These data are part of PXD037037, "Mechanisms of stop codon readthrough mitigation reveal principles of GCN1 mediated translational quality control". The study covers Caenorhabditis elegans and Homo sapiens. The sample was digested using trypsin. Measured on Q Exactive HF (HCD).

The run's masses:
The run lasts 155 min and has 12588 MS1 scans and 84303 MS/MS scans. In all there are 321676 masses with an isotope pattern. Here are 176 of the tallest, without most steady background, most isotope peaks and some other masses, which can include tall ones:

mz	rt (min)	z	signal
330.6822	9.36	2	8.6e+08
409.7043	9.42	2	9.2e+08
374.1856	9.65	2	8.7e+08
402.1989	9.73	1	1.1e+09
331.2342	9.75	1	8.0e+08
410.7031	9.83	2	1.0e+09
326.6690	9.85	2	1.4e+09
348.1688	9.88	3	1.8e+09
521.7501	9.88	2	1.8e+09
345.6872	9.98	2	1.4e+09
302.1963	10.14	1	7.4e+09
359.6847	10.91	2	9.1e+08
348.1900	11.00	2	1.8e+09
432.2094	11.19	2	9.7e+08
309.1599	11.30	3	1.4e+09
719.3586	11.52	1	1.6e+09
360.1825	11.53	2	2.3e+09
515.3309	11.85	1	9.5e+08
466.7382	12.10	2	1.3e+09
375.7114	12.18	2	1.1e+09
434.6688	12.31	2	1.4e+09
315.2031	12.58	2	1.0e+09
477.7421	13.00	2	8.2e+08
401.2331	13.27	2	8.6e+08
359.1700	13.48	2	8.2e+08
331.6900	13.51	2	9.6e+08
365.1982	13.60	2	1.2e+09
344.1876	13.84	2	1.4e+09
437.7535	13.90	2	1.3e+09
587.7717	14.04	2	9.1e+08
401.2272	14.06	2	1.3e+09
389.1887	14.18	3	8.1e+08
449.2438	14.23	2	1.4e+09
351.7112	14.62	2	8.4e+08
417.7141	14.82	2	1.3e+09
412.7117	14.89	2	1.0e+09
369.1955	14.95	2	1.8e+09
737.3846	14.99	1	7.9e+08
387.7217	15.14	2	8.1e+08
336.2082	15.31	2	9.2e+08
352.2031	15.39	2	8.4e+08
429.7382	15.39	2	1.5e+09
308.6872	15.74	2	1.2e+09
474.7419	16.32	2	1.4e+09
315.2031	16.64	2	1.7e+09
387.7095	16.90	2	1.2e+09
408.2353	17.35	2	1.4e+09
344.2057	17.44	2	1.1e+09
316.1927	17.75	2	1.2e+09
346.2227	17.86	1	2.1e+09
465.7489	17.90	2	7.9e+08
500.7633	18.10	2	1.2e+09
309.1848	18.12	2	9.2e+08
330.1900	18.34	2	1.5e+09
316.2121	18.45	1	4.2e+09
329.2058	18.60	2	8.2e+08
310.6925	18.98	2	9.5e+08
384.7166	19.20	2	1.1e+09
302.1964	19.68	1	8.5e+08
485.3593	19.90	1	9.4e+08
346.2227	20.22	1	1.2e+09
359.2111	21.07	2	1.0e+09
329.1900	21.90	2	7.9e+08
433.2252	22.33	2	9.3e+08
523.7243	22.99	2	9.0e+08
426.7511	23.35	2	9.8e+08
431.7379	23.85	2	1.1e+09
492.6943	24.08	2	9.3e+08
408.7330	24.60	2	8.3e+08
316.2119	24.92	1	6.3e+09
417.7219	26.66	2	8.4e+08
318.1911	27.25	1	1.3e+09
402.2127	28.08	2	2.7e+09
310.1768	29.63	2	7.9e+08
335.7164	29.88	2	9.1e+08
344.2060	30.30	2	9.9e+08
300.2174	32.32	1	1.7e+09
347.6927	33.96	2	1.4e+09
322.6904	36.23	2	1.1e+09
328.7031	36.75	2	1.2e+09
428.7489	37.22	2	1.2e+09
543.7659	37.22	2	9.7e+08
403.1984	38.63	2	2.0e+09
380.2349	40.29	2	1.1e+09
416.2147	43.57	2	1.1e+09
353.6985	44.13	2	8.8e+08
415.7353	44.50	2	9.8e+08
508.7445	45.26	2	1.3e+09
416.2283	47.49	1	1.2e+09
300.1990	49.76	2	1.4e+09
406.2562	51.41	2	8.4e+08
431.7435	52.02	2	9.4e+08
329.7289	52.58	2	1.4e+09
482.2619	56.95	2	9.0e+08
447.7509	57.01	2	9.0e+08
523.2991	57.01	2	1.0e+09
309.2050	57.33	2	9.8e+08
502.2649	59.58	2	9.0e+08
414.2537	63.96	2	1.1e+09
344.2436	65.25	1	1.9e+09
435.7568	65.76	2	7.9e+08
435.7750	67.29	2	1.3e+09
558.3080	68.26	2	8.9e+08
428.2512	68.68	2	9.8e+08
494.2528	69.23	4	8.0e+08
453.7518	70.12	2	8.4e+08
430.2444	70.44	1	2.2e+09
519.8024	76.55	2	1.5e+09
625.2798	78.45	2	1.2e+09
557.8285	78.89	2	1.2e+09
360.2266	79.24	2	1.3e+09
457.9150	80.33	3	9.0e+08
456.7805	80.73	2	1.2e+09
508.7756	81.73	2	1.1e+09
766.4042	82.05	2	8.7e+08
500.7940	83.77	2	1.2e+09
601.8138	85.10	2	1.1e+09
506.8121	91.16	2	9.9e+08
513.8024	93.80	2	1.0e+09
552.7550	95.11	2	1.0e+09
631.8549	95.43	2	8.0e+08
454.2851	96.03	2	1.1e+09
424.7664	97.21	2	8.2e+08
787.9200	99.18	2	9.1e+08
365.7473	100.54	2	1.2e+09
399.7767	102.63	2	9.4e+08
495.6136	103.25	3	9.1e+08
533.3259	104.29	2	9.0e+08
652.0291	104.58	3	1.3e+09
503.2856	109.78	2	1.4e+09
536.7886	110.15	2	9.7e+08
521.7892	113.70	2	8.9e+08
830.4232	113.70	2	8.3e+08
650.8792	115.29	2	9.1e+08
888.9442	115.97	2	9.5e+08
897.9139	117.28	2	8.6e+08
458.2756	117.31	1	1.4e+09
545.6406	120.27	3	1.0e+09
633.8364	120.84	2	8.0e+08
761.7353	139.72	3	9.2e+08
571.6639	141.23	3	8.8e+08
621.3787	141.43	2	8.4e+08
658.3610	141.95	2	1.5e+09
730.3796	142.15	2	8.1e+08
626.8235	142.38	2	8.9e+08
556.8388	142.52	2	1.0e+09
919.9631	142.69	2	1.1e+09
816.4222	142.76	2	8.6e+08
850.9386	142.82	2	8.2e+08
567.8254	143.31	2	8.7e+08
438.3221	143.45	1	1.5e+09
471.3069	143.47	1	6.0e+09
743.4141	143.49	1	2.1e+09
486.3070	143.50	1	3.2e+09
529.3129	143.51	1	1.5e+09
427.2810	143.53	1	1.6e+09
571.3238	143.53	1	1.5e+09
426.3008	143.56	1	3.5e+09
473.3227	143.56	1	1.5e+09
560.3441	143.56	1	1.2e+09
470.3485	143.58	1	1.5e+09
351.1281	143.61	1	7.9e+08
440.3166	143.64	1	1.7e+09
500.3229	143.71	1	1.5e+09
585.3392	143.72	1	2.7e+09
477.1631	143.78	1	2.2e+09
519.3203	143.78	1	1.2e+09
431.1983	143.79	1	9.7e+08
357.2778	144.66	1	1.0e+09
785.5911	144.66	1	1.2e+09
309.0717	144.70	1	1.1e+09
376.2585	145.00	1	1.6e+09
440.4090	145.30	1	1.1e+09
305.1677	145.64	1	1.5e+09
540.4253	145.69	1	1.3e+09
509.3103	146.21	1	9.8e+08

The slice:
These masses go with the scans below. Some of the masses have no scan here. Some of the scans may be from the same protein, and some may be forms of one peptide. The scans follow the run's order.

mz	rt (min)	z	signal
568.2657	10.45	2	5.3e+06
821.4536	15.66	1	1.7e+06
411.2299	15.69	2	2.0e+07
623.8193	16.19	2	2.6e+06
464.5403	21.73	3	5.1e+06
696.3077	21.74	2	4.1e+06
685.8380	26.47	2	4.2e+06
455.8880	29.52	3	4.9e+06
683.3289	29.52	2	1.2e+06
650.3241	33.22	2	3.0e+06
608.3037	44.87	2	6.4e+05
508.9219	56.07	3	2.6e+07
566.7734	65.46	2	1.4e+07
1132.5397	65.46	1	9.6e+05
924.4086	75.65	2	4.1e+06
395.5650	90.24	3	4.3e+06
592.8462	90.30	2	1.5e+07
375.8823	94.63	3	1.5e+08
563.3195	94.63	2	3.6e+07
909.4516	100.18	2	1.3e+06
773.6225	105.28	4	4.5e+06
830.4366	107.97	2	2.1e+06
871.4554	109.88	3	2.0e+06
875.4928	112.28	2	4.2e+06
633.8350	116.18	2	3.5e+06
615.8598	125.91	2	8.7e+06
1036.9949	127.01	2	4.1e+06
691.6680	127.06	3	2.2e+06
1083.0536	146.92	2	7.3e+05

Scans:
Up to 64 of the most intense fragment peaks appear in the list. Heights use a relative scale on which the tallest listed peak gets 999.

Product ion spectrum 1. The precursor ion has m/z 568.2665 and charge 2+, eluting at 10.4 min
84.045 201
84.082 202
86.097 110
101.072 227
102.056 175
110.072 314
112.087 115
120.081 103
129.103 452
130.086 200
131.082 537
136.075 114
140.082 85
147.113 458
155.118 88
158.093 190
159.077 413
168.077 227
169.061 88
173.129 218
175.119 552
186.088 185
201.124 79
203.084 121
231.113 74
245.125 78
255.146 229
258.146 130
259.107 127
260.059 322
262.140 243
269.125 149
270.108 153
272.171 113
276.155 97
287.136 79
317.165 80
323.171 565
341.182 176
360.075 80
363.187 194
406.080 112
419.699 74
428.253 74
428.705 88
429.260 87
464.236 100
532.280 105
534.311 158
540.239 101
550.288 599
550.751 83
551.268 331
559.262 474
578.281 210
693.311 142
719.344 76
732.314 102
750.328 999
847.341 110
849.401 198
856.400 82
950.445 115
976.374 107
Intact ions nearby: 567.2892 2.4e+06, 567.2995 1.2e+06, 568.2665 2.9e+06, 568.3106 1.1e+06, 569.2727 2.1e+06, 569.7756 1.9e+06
Annotated peaks: imm(Q-NH3) (84.045) | imm(K-NH3) (84.082) | a1+ (101.072) | y1-H2O+ (129.103) | y1-NH3+ (130.086) | y1+ (147.113) | a2+ (158.093) | b2-H2O+ (168.077) | b2-NH3+ (169.061) | b2+ (186.088) | GTV internal (258.146) | y2+ (262.140) | b3-H2O+ (269.125) | b3-NH3+ (270.108) | b3+ (287.136) | y3+ (363.187) | y4+ (464.236) | b6-H2O+ (540.239) | parent-H2O++ (559.262) | y5+ (578.281) | y6+ (693.311) | y7-H2O+ (732.314) | y7+ (750.328) | y8+ (849.401) | y9+ (950.445)
Peptide: QGTVGDNTTDK
Chance of being right: 0.99
Protein: Acyl-CoA-binding protein homolog 1 (acbp-1, O01805)

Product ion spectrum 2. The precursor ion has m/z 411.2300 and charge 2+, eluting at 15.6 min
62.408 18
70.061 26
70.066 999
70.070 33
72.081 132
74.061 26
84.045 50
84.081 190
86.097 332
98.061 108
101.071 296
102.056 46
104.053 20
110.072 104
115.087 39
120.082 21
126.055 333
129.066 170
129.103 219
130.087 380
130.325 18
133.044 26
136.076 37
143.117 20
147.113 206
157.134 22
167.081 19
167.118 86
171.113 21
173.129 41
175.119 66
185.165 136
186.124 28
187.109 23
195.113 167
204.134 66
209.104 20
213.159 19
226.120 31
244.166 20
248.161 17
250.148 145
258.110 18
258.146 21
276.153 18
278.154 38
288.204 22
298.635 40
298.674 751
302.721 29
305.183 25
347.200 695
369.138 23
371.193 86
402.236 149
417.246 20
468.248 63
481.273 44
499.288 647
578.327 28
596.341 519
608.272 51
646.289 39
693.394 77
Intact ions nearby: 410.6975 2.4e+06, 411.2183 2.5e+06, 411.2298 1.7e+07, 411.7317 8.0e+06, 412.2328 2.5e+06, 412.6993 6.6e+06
Annotated peaks: imm(P) (70.066) | imm(T) (74.061) | imm(K-NH3) (84.081) | a2+ (101.071) | b2+ (129.066) | y1-H2O+ (129.103) | y1-NH3+ (130.087) | y1+ (147.113) | PP-CO internal (167.118) | y2-H2O+ (186.124) | y2-NH3+ (187.109) | PP internal (195.113) | y2+ (204.134) | b3+ (226.120) | y5++ (250.148) | y6++ (298.674) | y3+ (305.183) | y7++ (347.200) | y4+ (402.236) | y5-H2O+ (481.273) | y5+ (499.288) | y6-H2O+ (578.327) | y6+ (596.341) | y7+ (693.394)
Peptide: GAPPPPTGK
Chance of being right: 0.99
Protein: Transmembrane protein 120 homolog (tmem-120, O76687)

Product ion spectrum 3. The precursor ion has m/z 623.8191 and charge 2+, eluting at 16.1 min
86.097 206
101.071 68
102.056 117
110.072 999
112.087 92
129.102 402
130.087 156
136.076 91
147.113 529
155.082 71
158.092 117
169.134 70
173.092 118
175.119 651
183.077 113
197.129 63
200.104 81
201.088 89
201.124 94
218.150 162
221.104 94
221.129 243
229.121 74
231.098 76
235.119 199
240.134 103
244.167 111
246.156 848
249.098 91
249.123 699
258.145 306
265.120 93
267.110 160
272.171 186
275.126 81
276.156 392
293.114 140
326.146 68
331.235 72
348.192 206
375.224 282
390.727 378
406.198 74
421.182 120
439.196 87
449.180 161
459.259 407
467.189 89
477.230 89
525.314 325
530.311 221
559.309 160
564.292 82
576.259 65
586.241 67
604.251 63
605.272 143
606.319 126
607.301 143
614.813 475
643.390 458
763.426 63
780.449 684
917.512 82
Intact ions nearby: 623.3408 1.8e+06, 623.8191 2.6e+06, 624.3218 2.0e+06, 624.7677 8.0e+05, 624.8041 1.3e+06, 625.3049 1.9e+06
Annotated peaks: imm(L/I) (86.097) | imm(Q) (101.071) | a1+ (102.056) | imm(H) (110.072) | imm(R-NH3) (112.087) | y1-NH3+ (158.092) | a2+ (173.092) | y1+ (175.119) | b2-H2O+ (183.077) | b2+ (201.088) | EH-H2O internal (249.098) | EH internal (267.110) | HH internal (275.126) | y6++ (390.727) | a4+ (439.196) | b4-H2O+ (449.180) | y7++ (459.259) | b4+ (467.189) | y4+ (530.311) | b5-H2O+ (586.241) | b5+ (604.251) | parent-H2O++ (614.813) | y5+ (643.390) | y6-NH3+ (763.426) | y6+ (780.449) | y7+ (917.512)
Peptide: EAEHHLNQIR
Chance of being right: 0.99
Protein: BRO1 domain-containing protein (ego-2, H8ESG1)

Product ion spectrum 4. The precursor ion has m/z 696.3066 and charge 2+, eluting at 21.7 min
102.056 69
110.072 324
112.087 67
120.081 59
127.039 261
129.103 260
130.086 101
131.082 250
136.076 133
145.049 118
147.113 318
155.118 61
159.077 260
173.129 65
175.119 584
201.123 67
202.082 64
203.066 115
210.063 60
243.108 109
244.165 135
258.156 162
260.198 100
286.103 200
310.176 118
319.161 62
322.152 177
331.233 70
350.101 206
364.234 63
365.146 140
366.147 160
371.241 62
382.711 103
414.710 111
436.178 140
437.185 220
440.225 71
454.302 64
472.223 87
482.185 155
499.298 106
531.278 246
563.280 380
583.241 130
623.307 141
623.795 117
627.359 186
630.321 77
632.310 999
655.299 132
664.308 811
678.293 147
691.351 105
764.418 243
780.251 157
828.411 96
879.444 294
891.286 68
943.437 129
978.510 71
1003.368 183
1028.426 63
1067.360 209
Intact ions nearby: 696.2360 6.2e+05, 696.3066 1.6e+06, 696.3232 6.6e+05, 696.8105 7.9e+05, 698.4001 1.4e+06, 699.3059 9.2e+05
Annotated peaks: imm(H) (110.072) | imm(R-NH3) (112.087) | y1+ (175.119) | b2+ (203.066) | y2-CH4SO+ (258.156) | b3-CH4SO+ (286.103) | y2+ (322.152) | b3+ (350.101) | y3-CH4SO+ (371.241) | y6-CH4SO++ (382.711) | y6++ (414.710) | y7-CH4SO++ (440.225) | y7++ (472.223) | y4-CH4SO+ (499.298) | y5-CH4SO+ (627.359) | parent-CH4SO++ (664.308) | y5+ (691.351) | y6-CH4SO+ (764.418) | y6+ (828.411) | y7-CH4SO+ (879.444) | y7+ (943.437) | y8-CH4SO+ (978.510)
Peptide: SDM[Oxidation]VDHQQLM[Oxidation]R
Chance of being right: 0.99
Protein: Receptor-mediated endocytosis 1 isoform II (Q7KFZ3)

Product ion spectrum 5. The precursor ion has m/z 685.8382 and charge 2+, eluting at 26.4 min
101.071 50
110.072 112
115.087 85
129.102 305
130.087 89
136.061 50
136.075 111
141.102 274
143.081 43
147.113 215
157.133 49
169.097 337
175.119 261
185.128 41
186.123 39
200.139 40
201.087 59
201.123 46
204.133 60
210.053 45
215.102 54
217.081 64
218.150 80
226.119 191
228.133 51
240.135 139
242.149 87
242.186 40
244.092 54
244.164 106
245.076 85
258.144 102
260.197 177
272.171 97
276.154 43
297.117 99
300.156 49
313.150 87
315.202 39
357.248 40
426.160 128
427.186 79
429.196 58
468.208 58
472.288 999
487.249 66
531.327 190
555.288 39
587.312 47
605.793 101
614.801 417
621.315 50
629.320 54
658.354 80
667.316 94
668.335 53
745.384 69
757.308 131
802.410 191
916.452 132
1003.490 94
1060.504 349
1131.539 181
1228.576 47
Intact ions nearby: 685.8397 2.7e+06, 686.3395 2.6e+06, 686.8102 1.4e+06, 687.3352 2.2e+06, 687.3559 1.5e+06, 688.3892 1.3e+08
Annotated peaks: a2+ (115.087) | AP-CO internal (141.102) | b2+ (143.081) | AP internal (169.097) | y1+ (175.119) | TV internal (201.123) | PAG internal (226.119) | b3+ (240.135) | PAGS internal (313.150) | y4+ (472.288) | y5+ (587.312) | y13-H2O++ (605.793) | y13++ (614.801) | y6+ (658.354) | y7+ (745.384) | y8+ (802.410) | y9+ (916.452) | y10+ (1003.490) | y11+ (1060.504) | y12+ (1131.539)
Peptide: AAPAGSNGSADPTVR
Chance of being right: 0.99
Protein: Receptor-mediated endocytosis 1 isoform II (Q7KFZ3)

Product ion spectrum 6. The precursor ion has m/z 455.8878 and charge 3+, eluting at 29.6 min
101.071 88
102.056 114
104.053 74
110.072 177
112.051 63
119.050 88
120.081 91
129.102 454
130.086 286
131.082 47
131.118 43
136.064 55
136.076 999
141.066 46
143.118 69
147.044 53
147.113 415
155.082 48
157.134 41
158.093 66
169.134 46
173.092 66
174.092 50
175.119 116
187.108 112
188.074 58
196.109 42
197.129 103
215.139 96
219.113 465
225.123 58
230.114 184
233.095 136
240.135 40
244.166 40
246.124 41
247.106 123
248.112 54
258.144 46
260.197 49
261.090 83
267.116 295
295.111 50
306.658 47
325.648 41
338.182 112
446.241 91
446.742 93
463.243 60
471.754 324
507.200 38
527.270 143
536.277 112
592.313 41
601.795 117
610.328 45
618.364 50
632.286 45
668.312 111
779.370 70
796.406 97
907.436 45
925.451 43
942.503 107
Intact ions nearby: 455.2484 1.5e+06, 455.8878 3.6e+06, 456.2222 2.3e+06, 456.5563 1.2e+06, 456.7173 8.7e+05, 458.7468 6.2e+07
Annotated peaks: imm(Q) (101.071) | imm(E) (102.056) | imm(M) (104.053) | y1-H2O+ (129.102) | y1-NH3+ (130.086) | imm(Y) (136.076) | y1+ (147.113) | PV-CO internal (169.134) | PV internal (197.129) | ME-CO internal (233.095) | y2-NH3+ (258.144) | ME internal (261.090) | a2+ (267.116) | b2+ (295.111) | y8-NH3++ (463.243) | y8++ (471.754) | y9-H2O++ (527.270) | y9++ (536.277) | y10++ (601.795) | y8+ (942.503)
Peptide: YMEPVREEGQK
Chance of being right: 0.90
Protein: Receptor-mediated endocytosis 1 isoform II (Q7KFZ3)

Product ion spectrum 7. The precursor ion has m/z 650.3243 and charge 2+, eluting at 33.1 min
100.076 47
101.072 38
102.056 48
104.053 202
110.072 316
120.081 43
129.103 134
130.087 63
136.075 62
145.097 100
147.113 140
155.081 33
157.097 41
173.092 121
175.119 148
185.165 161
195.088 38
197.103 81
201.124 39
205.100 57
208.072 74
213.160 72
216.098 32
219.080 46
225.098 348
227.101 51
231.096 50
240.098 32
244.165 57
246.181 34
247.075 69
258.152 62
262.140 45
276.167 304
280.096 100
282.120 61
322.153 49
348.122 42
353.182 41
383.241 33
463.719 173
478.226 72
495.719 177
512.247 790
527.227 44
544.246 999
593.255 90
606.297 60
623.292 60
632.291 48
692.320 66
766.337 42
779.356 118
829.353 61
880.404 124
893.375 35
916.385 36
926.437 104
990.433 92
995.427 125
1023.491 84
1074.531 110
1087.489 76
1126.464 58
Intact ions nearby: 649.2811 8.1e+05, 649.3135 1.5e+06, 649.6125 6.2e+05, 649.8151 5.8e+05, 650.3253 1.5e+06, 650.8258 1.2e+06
Annotated peaks: imm(Q) (101.072) | imm(E) (102.056) | imm(M) (104.053) | y1+ (175.119) | a2+ (185.165) | b2+ (213.160) | y2+ (322.153) | y8-CH4SO++ (463.719) | y8++ (495.719) | y9-CH4SO++ (512.247) | y9++ (544.246) | y7+ (893.375) | y8-CH4SO+ (926.437) | y8+ (990.433) | y9-CH4SO+ (1023.491) | y9+ (1087.489)
Peptide: IVPPEQQGEM[Oxidation]R
Chance of being right: 0.98
Protein: BRO1 domain-containing protein (ego-2, H8ESG1)

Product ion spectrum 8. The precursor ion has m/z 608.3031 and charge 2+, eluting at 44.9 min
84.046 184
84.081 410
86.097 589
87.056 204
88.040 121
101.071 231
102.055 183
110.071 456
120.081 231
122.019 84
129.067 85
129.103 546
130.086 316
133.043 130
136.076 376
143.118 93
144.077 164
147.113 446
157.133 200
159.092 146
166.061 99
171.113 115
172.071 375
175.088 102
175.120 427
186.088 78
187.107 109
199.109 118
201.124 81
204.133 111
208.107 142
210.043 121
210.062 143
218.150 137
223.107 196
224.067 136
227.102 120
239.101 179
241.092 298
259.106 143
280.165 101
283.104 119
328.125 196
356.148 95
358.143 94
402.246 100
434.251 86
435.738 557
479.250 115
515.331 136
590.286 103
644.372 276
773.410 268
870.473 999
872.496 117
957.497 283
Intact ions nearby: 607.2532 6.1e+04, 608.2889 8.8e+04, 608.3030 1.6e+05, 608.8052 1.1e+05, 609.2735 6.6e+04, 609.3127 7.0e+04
Annotated peaks: imm(E-H2O) (84.046) | imm(L/I) (86.097) | a1+ (87.056) | imm(Q) (101.071) | imm(E) (102.055) | a2+ (144.077) | b2+ (172.071) | y1+ (175.120) | PE-CO internal (199.109) | PE internal (227.102) | b3-H2O+ (241.092) | b3+ (259.106) | b4-H2O+ (328.125) | y3+ (402.246) | y7++ (435.738) | y8++ (479.250) | y4+ (515.331) | y5+ (644.372) | y6+ (773.410) | y7+ (870.473) | y8+ (957.497)
Peptide: NGSSPEELQVR
Chance of being right: 0.99
Protein: BRO1 domain-containing protein (ego-2, H8ESG1)

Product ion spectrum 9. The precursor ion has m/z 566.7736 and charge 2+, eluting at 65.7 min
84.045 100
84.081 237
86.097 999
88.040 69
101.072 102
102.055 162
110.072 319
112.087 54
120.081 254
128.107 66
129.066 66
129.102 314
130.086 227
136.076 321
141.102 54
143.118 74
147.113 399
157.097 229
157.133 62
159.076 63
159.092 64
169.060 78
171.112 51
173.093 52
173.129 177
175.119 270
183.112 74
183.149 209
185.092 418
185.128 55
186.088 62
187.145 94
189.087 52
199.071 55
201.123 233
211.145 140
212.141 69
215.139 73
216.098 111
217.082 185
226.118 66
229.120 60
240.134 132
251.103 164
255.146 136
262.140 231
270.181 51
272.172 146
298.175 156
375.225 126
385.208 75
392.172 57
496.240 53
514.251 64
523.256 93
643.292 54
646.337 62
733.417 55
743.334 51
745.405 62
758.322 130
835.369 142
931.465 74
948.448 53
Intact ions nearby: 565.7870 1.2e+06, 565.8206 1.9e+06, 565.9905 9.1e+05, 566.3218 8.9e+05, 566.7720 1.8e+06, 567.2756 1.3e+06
Annotated peaks: imm(E-H2O) (84.045) | imm(K-NH3) (84.081) | imm(L/I) (86.097) | imm(D) (88.040) | imm(E) (102.055) | y1-H2O+ (129.102) | y1-NH3+ (130.086) | y1+ (147.113) | a2+ (171.112) | y2+ (262.140) | a3+ (270.181) | b3+ (298.175) | y3+ (375.225) | b5-H2O+ (496.240) | b5+ (514.251) | b6+ (643.292) | b7+ (758.322) | y7+ (835.369)
Peptide: PTVTDEDIDK
Chance of being right: 0.99
Protein: Receptor-mediated endocytosis 1 isoform II (Q7KFZ3)

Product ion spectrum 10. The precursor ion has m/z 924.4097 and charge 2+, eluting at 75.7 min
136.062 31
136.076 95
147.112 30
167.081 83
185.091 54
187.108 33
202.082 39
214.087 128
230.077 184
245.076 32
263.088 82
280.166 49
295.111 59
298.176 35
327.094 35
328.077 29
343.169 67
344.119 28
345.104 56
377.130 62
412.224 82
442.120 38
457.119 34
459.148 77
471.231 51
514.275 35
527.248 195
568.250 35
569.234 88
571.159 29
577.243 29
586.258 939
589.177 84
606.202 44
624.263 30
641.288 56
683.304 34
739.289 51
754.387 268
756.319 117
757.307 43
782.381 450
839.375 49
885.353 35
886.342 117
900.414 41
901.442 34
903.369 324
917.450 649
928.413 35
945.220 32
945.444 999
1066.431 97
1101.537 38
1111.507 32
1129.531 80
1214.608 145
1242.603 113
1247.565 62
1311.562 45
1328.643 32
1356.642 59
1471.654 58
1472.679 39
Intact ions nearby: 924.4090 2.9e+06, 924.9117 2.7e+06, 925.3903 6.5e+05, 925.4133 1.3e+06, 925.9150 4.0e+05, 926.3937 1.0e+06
Annotated peaks: imm(Y) (136.076) | PS-H2O internal (167.081) | PS internal (185.091) | ND-CO internal (202.082) | ND internal (230.077) | y2-H2O+ (245.076) | y2+ (263.088) | PSL-H2O internal (280.166) | PSL internal (298.176) | b3+ (343.169) | NDN internal (344.119) | DND internal (345.104) | y3+ (377.130) | NDND internal (459.148) | b4+ (471.231) | PSLND internal (527.248) | b5-H2O+ (568.250) | b5-NH3+ (569.234) | b5+ (586.258) | y5-NH3+ (589.177) | y5+ (606.202) | PSLNDN internal (641.288) | b6+ (683.304) | a7+ (754.387) | b7+ (782.381) | y8-H2O+ (885.353) | y8-NH3+ (886.342) | y8+ (903.369) | a8+ (917.450) | b8-NH3+ (928.413) | b8+ (945.444) | y9+ (1066.431) | a10+ (1101.537) | b10-H2O+ (1111.507) | b10+ (1129.531) | a11+ (1214.608) | b11+ (1242.603) | b12+ (1356.642) | b13+ (1471.654)
Peptide: RGEQDPVYPSLNDNDE
Chance of being right: 0.99
Protein: Receptor-mediated endocytosis 1 isoform II (Q7KFZ3)

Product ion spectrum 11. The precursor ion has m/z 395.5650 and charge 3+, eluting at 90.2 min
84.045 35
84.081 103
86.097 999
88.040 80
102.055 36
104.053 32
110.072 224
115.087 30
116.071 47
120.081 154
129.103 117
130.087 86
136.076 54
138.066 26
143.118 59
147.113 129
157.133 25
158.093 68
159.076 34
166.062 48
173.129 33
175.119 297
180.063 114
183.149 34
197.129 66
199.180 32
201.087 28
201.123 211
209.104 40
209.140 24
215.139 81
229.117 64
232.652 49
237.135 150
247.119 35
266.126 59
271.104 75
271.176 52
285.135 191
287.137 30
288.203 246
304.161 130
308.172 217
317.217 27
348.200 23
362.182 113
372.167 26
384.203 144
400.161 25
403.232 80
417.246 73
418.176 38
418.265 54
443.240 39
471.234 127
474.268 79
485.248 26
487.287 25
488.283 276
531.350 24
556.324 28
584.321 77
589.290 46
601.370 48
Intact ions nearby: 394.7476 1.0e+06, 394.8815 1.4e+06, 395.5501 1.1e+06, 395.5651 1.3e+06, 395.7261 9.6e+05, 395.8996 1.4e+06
Annotated peaks: imm(E-H2O) (84.045) | imm(L/I) (86.097) | imm(E) (102.055) | imm(H) (110.072) | imm(Y) (136.076) | y1-NH3+ (158.093) | y1+ (175.119) | AE internal (201.087) | HA internal (209.104) | a2+ (209.140) | b2+ (237.135) | y2-NH3+ (271.176) | y2+ (288.203) | b3+ (308.172) | HAY internal (372.167) | y3+ (417.246) | a4+ (443.240) | b4+ (471.234) | HAYI internal (485.248) | y4+ (488.283) | a5+ (556.324) | b5+ (584.321) | y5+ (601.370)
Peptide: VHAYIIAELR
Chance of being right: 0.99
Protein: Receptor-mediated endocytosis 1 isoform II (Q7KFZ3)
Likely also present: FHVPLDAVER (3+), giving b2+ (285.135) | y2+ (304.161) | b3+ (384.203) | y3+ (403.232) | y4+ (474.268) | y5+ (589.290)

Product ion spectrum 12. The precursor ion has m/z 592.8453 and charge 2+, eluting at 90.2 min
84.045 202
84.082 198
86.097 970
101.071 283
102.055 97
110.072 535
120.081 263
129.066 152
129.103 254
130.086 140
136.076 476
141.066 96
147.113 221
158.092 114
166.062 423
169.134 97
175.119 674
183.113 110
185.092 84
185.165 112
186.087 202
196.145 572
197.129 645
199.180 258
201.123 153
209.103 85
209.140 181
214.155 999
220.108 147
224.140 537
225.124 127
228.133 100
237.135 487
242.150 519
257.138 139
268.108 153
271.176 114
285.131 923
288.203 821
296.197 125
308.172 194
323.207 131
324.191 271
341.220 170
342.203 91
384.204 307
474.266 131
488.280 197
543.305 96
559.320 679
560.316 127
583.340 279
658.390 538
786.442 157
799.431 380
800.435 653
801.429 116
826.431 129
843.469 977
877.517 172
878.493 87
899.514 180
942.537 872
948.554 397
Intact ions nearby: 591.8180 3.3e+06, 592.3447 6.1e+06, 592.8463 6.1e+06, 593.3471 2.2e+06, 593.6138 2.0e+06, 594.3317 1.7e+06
The same neutral mass as scan 11, at another charge and at about the same time. Shared peaks include that scan's b2+, b3+, y1+, y2+ and y4+.
Annotated peaks: imm(E-H2O) (84.045) | imm(L/I) (86.097) | imm(E) (102.055) | imm(H) (110.072) | imm(Y) (136.076) | y1-NH3+ (158.092) | y1+ (175.119) | a2+ (209.140) | b2+ (237.135) | y2-NH3+ (271.176) | y2+ (288.203) | b3+ (308.172) | y4+ (488.280) | y9++ (543.305) | y7+ (877.517) | y8+ (948.554)
Peptide: VHAYIIAELR
Chance of being right: 0.99
Protein: Receptor-mediated endocytosis 1 isoform II (Q7KFZ3)

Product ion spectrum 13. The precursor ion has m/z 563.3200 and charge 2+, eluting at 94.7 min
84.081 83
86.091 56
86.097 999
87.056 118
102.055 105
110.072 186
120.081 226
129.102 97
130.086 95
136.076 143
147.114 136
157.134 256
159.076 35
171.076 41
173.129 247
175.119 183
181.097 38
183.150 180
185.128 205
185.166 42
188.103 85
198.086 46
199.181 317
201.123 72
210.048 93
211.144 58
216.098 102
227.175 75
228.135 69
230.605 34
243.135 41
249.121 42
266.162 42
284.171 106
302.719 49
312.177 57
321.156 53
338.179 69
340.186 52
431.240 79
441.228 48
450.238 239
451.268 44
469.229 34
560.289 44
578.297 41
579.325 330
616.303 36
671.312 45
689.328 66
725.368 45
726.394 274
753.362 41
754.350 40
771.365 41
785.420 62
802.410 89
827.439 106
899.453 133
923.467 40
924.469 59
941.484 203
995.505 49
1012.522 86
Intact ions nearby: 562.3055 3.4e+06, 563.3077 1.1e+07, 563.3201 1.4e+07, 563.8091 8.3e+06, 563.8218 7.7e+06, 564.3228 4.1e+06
Annotated peaks: imm(K-NH3) (84.081) | imm(L/I) (86.097) | imm(E) (102.055) | imm(H) (110.072) | imm(F) (120.081) | y1-H2O+ (129.102) | y1-NH3+ (130.086) | y1+ (147.114) | LP-CO internal (183.150) | a2+ (199.181) | LP internal (211.144) | b2+ (227.175) | LE internal (243.135) | y2-H2O+ (266.162) | y2+ (284.171) | PLE internal (340.186) | y3+ (431.240) | y7-H2O++ (441.228) | y7++ (450.238) | PLEE internal (469.229) | y4+ (560.289) | PLEEF internal (616.303) | y5-H2O+ (671.312) | y5+ (689.328) | PLEEFH internal (753.362) | y6+ (802.410) | y7+ (899.453) | y8-NH3+ (995.505)
Peptide: LLPLEEFHK
Chance of being right: 0.99
Protein: Receptor-mediated endocytosis 1 isoform II (Q7KFZ3)
Likely also present: LANTFGALYR (2+), giving y1+ (175.119) | b2+ (185.128) | y3+ (451.268) | y5+ (579.325) | y6+ (726.394) | y7+ (827.439) | y8+ (941.484) | y9+ (1012.522)

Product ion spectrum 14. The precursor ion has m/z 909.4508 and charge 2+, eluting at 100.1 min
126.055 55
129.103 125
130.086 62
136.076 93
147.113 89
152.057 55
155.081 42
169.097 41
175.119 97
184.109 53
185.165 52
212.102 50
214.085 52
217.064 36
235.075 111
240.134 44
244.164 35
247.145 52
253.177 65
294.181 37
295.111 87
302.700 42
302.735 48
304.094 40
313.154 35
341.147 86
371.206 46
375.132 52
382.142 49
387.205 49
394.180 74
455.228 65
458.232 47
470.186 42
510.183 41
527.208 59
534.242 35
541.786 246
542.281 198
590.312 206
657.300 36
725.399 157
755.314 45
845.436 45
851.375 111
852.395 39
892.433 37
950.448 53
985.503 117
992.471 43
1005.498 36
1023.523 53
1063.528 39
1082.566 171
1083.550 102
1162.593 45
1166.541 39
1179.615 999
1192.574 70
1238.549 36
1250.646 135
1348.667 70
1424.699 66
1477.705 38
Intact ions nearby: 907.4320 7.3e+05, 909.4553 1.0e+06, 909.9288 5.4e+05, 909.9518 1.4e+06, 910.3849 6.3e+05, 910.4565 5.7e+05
Annotated peaks: imm(Y) (136.076) | PG internal (155.081) | AP internal (169.097) | y1+ (175.119) | M[Oxidation]S-H2O internal (217.064) | M[Oxidation]S internal (235.075) | b2+ (247.145) | FM[Oxidation] internal (295.111) | FM[Oxidation]S internal (382.142) | b3+ (394.180) | PPPY internal (455.228) | y4+ (458.232) | y10++ (541.786) | y11++ (590.312) | y7+ (725.399) | y9+ (985.503) | y10+ (1082.566) | y11-NH3+ (1162.593) | y11+ (1179.615) | y12+ (1250.646)
Peptide: VFM[Oxidation]SSAPPPYPGIGPER
Chance of being right: 0.99
Protein: GRAM domain-containing protein (wbp-2, Q18966)

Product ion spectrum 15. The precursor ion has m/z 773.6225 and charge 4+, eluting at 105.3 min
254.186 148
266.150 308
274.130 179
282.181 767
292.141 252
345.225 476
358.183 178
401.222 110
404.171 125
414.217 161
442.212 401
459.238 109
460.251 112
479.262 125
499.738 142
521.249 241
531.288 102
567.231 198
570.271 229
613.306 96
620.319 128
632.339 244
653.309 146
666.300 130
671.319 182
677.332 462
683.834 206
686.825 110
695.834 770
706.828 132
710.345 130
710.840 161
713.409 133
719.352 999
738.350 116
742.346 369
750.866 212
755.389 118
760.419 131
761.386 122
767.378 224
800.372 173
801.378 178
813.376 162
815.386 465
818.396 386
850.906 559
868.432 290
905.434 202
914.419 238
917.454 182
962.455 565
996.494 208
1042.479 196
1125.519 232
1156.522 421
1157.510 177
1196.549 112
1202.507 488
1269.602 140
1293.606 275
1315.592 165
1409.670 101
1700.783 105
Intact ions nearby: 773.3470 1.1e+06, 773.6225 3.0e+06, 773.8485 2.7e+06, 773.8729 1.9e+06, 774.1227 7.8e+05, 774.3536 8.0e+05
Annotated peaks: y5++ (266.150) | b3-H2O+ (274.130) | b3+ (292.141) | y3+ (345.225) | y4+ (460.251) | ELHV internal (479.262) | b9++ (499.738) | y5+ (531.288) | b12++ (613.306) | y6+ (632.339) | b13++ (677.332) | y14-H2O++ (686.825) | y14++ (695.834) | b20+++ (710.345) | b14-NH3++ (742.346) | b14++ (750.866) | y7+ (761.386) | y8-NH3+ (801.378) | b15++ (815.386) | y8+ (818.396) | b16++ (850.906) | y9+ (905.434) | y10+ (962.455) | y11+ (1125.519) | y12+ (1196.549) | y13+ (1293.606)
Peptide: GPHPTEELHVAGQFEAPPAYGSGETADGLR picked at isotope +1
Chance of being right: 0.99
Protein: GRAM domain-containing protein (wbp-2, Q18966)

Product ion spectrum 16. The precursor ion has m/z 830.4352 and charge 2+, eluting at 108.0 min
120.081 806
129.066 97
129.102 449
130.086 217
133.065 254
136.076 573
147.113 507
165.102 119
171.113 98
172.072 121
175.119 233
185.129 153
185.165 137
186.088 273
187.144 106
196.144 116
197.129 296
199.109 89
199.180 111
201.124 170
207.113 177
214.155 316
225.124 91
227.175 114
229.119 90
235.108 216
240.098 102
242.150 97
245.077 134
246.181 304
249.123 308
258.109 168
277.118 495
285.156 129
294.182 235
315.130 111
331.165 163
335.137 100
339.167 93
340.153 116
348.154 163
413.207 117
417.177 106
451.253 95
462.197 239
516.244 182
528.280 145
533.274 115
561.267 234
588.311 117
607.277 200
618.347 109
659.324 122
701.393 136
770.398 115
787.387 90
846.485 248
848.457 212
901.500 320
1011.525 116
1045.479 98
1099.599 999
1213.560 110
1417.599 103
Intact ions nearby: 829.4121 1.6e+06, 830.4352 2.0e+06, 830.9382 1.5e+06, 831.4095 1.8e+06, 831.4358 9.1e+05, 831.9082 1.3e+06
Annotated peaks: imm(F) (120.081) | y1-H2O+ (129.102) | y1-NH3+ (130.086) | y1+ (147.113) | a2+ (249.123) | b2+ (277.118) | ANV internal (285.156) | EAN internal (315.130) | b3+ (348.154) | y8++ (451.253) | b4+ (462.197) | a5+ (533.274) | b5+ (561.267) | y5+ (618.347) | y8+ (901.500) | y10+ (1099.599)
Peptide: FEANVPTPSVEQTLK
Chance of being right: 0.95
Protein: BRO1 domain-containing protein (ego-2, H8ESG1)

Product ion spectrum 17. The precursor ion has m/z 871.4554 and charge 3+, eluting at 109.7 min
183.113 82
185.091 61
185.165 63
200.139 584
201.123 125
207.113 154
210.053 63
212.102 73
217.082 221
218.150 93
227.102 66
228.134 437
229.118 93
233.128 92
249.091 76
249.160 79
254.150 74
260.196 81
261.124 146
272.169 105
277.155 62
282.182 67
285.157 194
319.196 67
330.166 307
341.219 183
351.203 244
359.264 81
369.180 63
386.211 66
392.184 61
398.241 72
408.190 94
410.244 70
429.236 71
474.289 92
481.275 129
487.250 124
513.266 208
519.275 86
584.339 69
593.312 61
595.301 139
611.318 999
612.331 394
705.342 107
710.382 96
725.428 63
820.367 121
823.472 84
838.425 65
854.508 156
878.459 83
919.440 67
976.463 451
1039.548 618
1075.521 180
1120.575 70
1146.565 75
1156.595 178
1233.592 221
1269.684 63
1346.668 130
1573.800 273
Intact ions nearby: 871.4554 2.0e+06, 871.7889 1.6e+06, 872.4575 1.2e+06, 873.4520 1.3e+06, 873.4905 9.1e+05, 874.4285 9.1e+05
Annotated peaks: no ion series assigned
Peptide: not identified

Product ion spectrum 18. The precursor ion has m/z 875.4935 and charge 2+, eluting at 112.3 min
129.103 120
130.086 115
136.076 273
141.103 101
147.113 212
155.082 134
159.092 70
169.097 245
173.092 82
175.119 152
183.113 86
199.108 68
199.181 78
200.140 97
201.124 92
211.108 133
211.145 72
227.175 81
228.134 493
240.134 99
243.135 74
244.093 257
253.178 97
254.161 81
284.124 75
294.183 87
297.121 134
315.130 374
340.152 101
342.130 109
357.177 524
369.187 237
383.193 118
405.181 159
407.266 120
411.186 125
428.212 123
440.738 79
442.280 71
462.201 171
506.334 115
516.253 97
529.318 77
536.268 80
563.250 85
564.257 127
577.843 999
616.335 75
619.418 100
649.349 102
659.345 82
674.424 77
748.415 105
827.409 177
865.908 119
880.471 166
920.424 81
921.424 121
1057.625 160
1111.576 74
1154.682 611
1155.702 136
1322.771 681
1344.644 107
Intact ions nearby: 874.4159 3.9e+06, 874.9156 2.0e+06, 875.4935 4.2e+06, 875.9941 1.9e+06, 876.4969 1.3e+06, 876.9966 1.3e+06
Annotated peaks: y1-H2O+ (129.103) | y1-NH3+ (130.086) | AP-CO internal (141.103) | y1+ (147.113) | AP internal (169.097) | a2+ (200.140) | b2-NH3+ (211.108) | b2+ (228.134) | APA internal (240.134) | NE internal (244.093) | PPV internal (294.183) | NEA-H2O internal (297.121) | NEA internal (315.130) | b3-NH3+ (340.152) | b3+ (357.177) | PPVI internal (407.266) | b4-NH3+ (411.186) | b4+ (428.212) | PPVIV internal (506.334) | y10++ (529.318) | y5+ (536.268) | y11++ (577.843) | PPVIVI internal (619.418) | y6+ (649.349) | y7+ (748.415) | y10+ (1057.625) | y11+ (1154.682) | y13+ (1322.771)
Peptide: INEAPAPPVIVINSSTK
Chance of being right: 0.99
Protein: Receptor-mediated endocytosis 1 isoform II (Q7KFZ3)

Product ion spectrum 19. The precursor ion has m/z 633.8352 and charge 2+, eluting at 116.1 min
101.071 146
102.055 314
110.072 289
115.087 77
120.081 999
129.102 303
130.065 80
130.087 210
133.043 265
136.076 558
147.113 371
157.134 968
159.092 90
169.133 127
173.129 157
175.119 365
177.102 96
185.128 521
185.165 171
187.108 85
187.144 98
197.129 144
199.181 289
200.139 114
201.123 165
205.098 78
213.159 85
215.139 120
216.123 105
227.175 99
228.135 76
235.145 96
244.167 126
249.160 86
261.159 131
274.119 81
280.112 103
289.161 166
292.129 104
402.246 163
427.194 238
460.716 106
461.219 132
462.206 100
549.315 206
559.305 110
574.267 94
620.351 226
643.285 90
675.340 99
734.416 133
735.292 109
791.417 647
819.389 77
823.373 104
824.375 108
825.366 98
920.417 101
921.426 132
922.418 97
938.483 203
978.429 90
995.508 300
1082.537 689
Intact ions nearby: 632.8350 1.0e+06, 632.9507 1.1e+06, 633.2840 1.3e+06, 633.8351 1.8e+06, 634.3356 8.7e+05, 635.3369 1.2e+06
Annotated peaks: imm(F) (120.081) | a2+ (157.134) | LS-CO internal (173.129) | y1+ (175.119) | GF-CO internal (177.102) | b2+ (185.128) | LN-CO internal (200.139) | LS internal (201.123) | GF internal (205.098) | LN internal (228.135) | a3+ (244.167) | FL internal (261.159) | SGF-H2O internal (274.119) | y2+ (289.161) | SGF internal (292.129) | y3+ (402.246) | y4+ (549.315) | y5+ (620.351) | y7+ (791.417) | y8+ (938.483) | y9+ (995.508) | y10+ (1082.537)
Peptide: ALSGFGNAFLNR
Chance of being right: 0.99
Protein: Receptor-mediated endocytosis 1 isoform II (Q7KFZ3)

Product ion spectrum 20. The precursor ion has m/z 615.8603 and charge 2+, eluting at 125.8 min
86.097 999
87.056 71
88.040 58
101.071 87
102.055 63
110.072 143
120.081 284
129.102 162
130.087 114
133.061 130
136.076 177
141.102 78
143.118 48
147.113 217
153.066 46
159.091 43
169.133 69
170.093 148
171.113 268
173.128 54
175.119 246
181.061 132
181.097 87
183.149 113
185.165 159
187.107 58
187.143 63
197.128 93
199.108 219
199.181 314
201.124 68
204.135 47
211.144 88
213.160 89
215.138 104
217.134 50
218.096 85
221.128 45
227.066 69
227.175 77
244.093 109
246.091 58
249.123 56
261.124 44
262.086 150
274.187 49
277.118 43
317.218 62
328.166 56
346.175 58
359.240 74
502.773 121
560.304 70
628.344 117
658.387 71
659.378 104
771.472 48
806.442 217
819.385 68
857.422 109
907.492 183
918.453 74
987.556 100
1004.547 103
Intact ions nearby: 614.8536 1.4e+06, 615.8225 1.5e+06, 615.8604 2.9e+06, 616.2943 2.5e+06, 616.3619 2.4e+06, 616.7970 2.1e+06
Annotated peaks: imm(L/I) (86.097) | imm(D) (88.040) | imm(Q) (101.071) | imm(F) (120.081) | y1-H2O+ (129.102) | y1-NH3+ (130.087) | y1+ (147.113) | a2+ (199.181) | b2+ (227.175) | y3+ (317.218) | PTF-H2O internal (328.166) | PTF internal (346.175) | y9++ (502.773) | y5+ (560.304) | y6+ (659.378) | y7+ (806.442) | y8+ (907.492) | y9+ (1004.547)
Peptide: LLPTFVQDAVK
Chance of being right: 0.99
Protein: BRO1 domain-containing protein (ego-2, H8ESG1)

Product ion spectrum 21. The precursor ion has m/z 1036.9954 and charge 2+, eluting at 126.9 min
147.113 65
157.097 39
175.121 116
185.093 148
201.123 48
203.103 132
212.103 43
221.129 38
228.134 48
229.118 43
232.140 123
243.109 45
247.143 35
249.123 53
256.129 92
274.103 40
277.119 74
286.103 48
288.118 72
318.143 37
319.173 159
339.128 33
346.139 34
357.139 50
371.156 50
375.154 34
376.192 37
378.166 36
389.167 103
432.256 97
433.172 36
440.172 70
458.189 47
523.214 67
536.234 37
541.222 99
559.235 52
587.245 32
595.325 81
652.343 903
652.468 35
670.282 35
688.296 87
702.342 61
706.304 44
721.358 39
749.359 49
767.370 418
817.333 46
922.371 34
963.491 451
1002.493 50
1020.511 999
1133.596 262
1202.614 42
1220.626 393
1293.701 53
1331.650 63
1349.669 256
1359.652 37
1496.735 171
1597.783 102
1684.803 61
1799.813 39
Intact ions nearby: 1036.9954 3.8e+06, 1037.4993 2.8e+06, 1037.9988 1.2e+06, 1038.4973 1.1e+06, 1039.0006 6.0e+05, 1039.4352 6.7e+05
Annotated peaks: y1+ (175.121) | b2-H2O+ (185.093) | SL internal (201.123) | b2+ (203.103) | TF-CO internal (221.129) | y2+ (232.140) | TF internal (249.123) | b3-H2O+ (256.129) | ADS internal (274.103) | FE internal (277.119) | TAD internal (288.118) | y3+ (319.173) | b4-H2O+ (371.156) | TADS internal (375.154) | TFE internal (378.166) | b4+ (389.167) | y4+ (432.256) | b5-H2O+ (458.189) | b6-H2O+ (559.235) | y5+ (595.325) | y6+ (652.343) | b7-H2O+ (706.304) | y7-H2O+ (749.359) | y7+ (767.370) | b9-H2O+ (922.371) | y9+ (963.491) | y10-H2O+ (1002.493) | y10+ (1020.511) | y11+ (1133.596) | y12-H2O+ (1202.614) | y12+ (1220.626) | y13-H2O+ (1331.650) | y13+ (1349.669) | y14+ (1496.735) | y15+ (1597.783) | y16+ (1684.803)
Peptide: TTADSTFESLGPVN[Deamidated]GYLSGR
Chance of being right: 0.99
Protein: Receptor-mediated endocytosis 1 isoform II (Q7KFZ3)

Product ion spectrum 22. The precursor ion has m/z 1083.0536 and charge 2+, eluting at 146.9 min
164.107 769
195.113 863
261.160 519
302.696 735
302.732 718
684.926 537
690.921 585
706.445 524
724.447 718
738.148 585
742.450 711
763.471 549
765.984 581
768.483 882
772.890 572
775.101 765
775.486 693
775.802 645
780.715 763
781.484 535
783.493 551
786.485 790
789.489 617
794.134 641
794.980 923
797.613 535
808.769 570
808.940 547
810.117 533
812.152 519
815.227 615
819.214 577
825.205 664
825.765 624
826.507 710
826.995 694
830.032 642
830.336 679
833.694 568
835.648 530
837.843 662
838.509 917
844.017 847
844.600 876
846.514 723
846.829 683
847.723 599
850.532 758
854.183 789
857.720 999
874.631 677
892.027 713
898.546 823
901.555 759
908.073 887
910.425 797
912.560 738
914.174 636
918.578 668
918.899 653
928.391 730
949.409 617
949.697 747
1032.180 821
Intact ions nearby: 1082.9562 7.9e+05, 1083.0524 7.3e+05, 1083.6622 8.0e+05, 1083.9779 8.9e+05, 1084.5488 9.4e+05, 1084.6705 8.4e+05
Annotated peaks: no ion series assigned
Peptide: no confident match

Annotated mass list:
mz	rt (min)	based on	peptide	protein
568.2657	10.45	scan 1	QGTVGDNTTDK	acbp-1
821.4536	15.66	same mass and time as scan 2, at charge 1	GAPPPPTGK	tmem-120
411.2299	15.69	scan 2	GAPPPPTGK	tmem-120
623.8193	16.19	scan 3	EAEHHLNQIR	ego-2
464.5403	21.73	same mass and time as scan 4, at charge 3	SDM[Oxidation]VDHQQLM[Oxidation]R	Receptor-mediated endocytosis 1 isoform II (Q7KFZ3)
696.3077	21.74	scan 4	SDM[Oxidation]VDHQQLM[Oxidation]R	Receptor-mediated endocytosis 1 isoform II (Q7KFZ3)
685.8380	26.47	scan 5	AAPAGSNGSADPTVR	Receptor-mediated endocytosis 1 isoform II (Q7KFZ3)
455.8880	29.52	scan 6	YMEPVREEGQK	Receptor-mediated endocytosis 1 isoform II (Q7KFZ3)
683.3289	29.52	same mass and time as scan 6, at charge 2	YMEPVREEGQK	Receptor-mediated endocytosis 1 isoform II (Q7KFZ3)
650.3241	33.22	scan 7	IVPPEQQGEM[Oxidation]R	ego-2
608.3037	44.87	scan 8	NGSSPEELQVR	ego-2
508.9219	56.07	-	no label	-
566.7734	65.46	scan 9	PTVTDEDIDK	Receptor-mediated endocytosis 1 isoform II (Q7KFZ3)
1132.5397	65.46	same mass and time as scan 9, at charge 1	PTVTDEDIDK	Receptor-mediated endocytosis 1 isoform II (Q7KFZ3)
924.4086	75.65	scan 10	RGEQDPVYPSLNDNDE	Receptor-mediated endocytosis 1 isoform II (Q7KFZ3)
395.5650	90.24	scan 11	VHAYIIAELR	Receptor-mediated endocytosis 1 isoform II (Q7KFZ3)
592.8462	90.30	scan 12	VHAYIIAELR	Receptor-mediated endocytosis 1 isoform II (Q7KFZ3)
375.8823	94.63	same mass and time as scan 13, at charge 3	LLPLEEFHK	Receptor-mediated endocytosis 1 isoform II (Q7KFZ3)
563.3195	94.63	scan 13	LLPLEEFHK	Receptor-mediated endocytosis 1 isoform II (Q7KFZ3)
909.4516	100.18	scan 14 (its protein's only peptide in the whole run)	VFM[Oxidation]SSAPPPYPGIGPER	wbp-2 (rests on one peptide)
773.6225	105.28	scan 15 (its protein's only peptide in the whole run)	GPHPTEELHVAGQFEAPPAYGSGETADGLR picked at isotope +1	wbp-2 (rests on one peptide)
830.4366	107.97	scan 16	FEANVPTPSVEQTLK	ego-2
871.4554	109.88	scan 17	no label	-
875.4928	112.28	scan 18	INEAPAPPVIVINSSTK	Receptor-mediated endocytosis 1 isoform II (Q7KFZ3)
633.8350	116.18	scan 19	ALSGFGNAFLNR	Receptor-mediated endocytosis 1 isoform II (Q7KFZ3)
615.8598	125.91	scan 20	LLPTFVQDAVK	ego-2
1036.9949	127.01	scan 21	TTADSTFESLGPVN[Deamidated]GYLSGR	Receptor-mediated endocytosis 1 isoform II (Q7KFZ3)
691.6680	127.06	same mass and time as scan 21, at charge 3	TTADSTFESLGPVN[Deamidated]GYLSGR	Receptor-mediated endocytosis 1 isoform II (Q7KFZ3)
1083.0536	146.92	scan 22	no label	-

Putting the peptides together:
- Scans 3, 7, 8, 16 and 20: 5 peptides of BRO1 domain-containing protein (ego-2, H8ESG1). These scans cover residues 60-74, 384-394, 558-579 and 735-744 of its 1494 residues.
- Scans 4, 5, 6, 9, 10, 11, 12, 13, 18, 19 and 21: 10 peptides of Receptor-mediated endocytosis 1 isoform II (Q7KFZ3). These scans cover residues 8-17, 60-76, 264-274, 313-321, 404-415, 501-511, 586-595, 683-697, 735-754 and 820-835 of its 835 residues.
- Scans 14 and 15: 2 peptides of GRAM domain-containing protein (wbp-2, Q18966). These scans cover residues 186-232 of its 235 residues.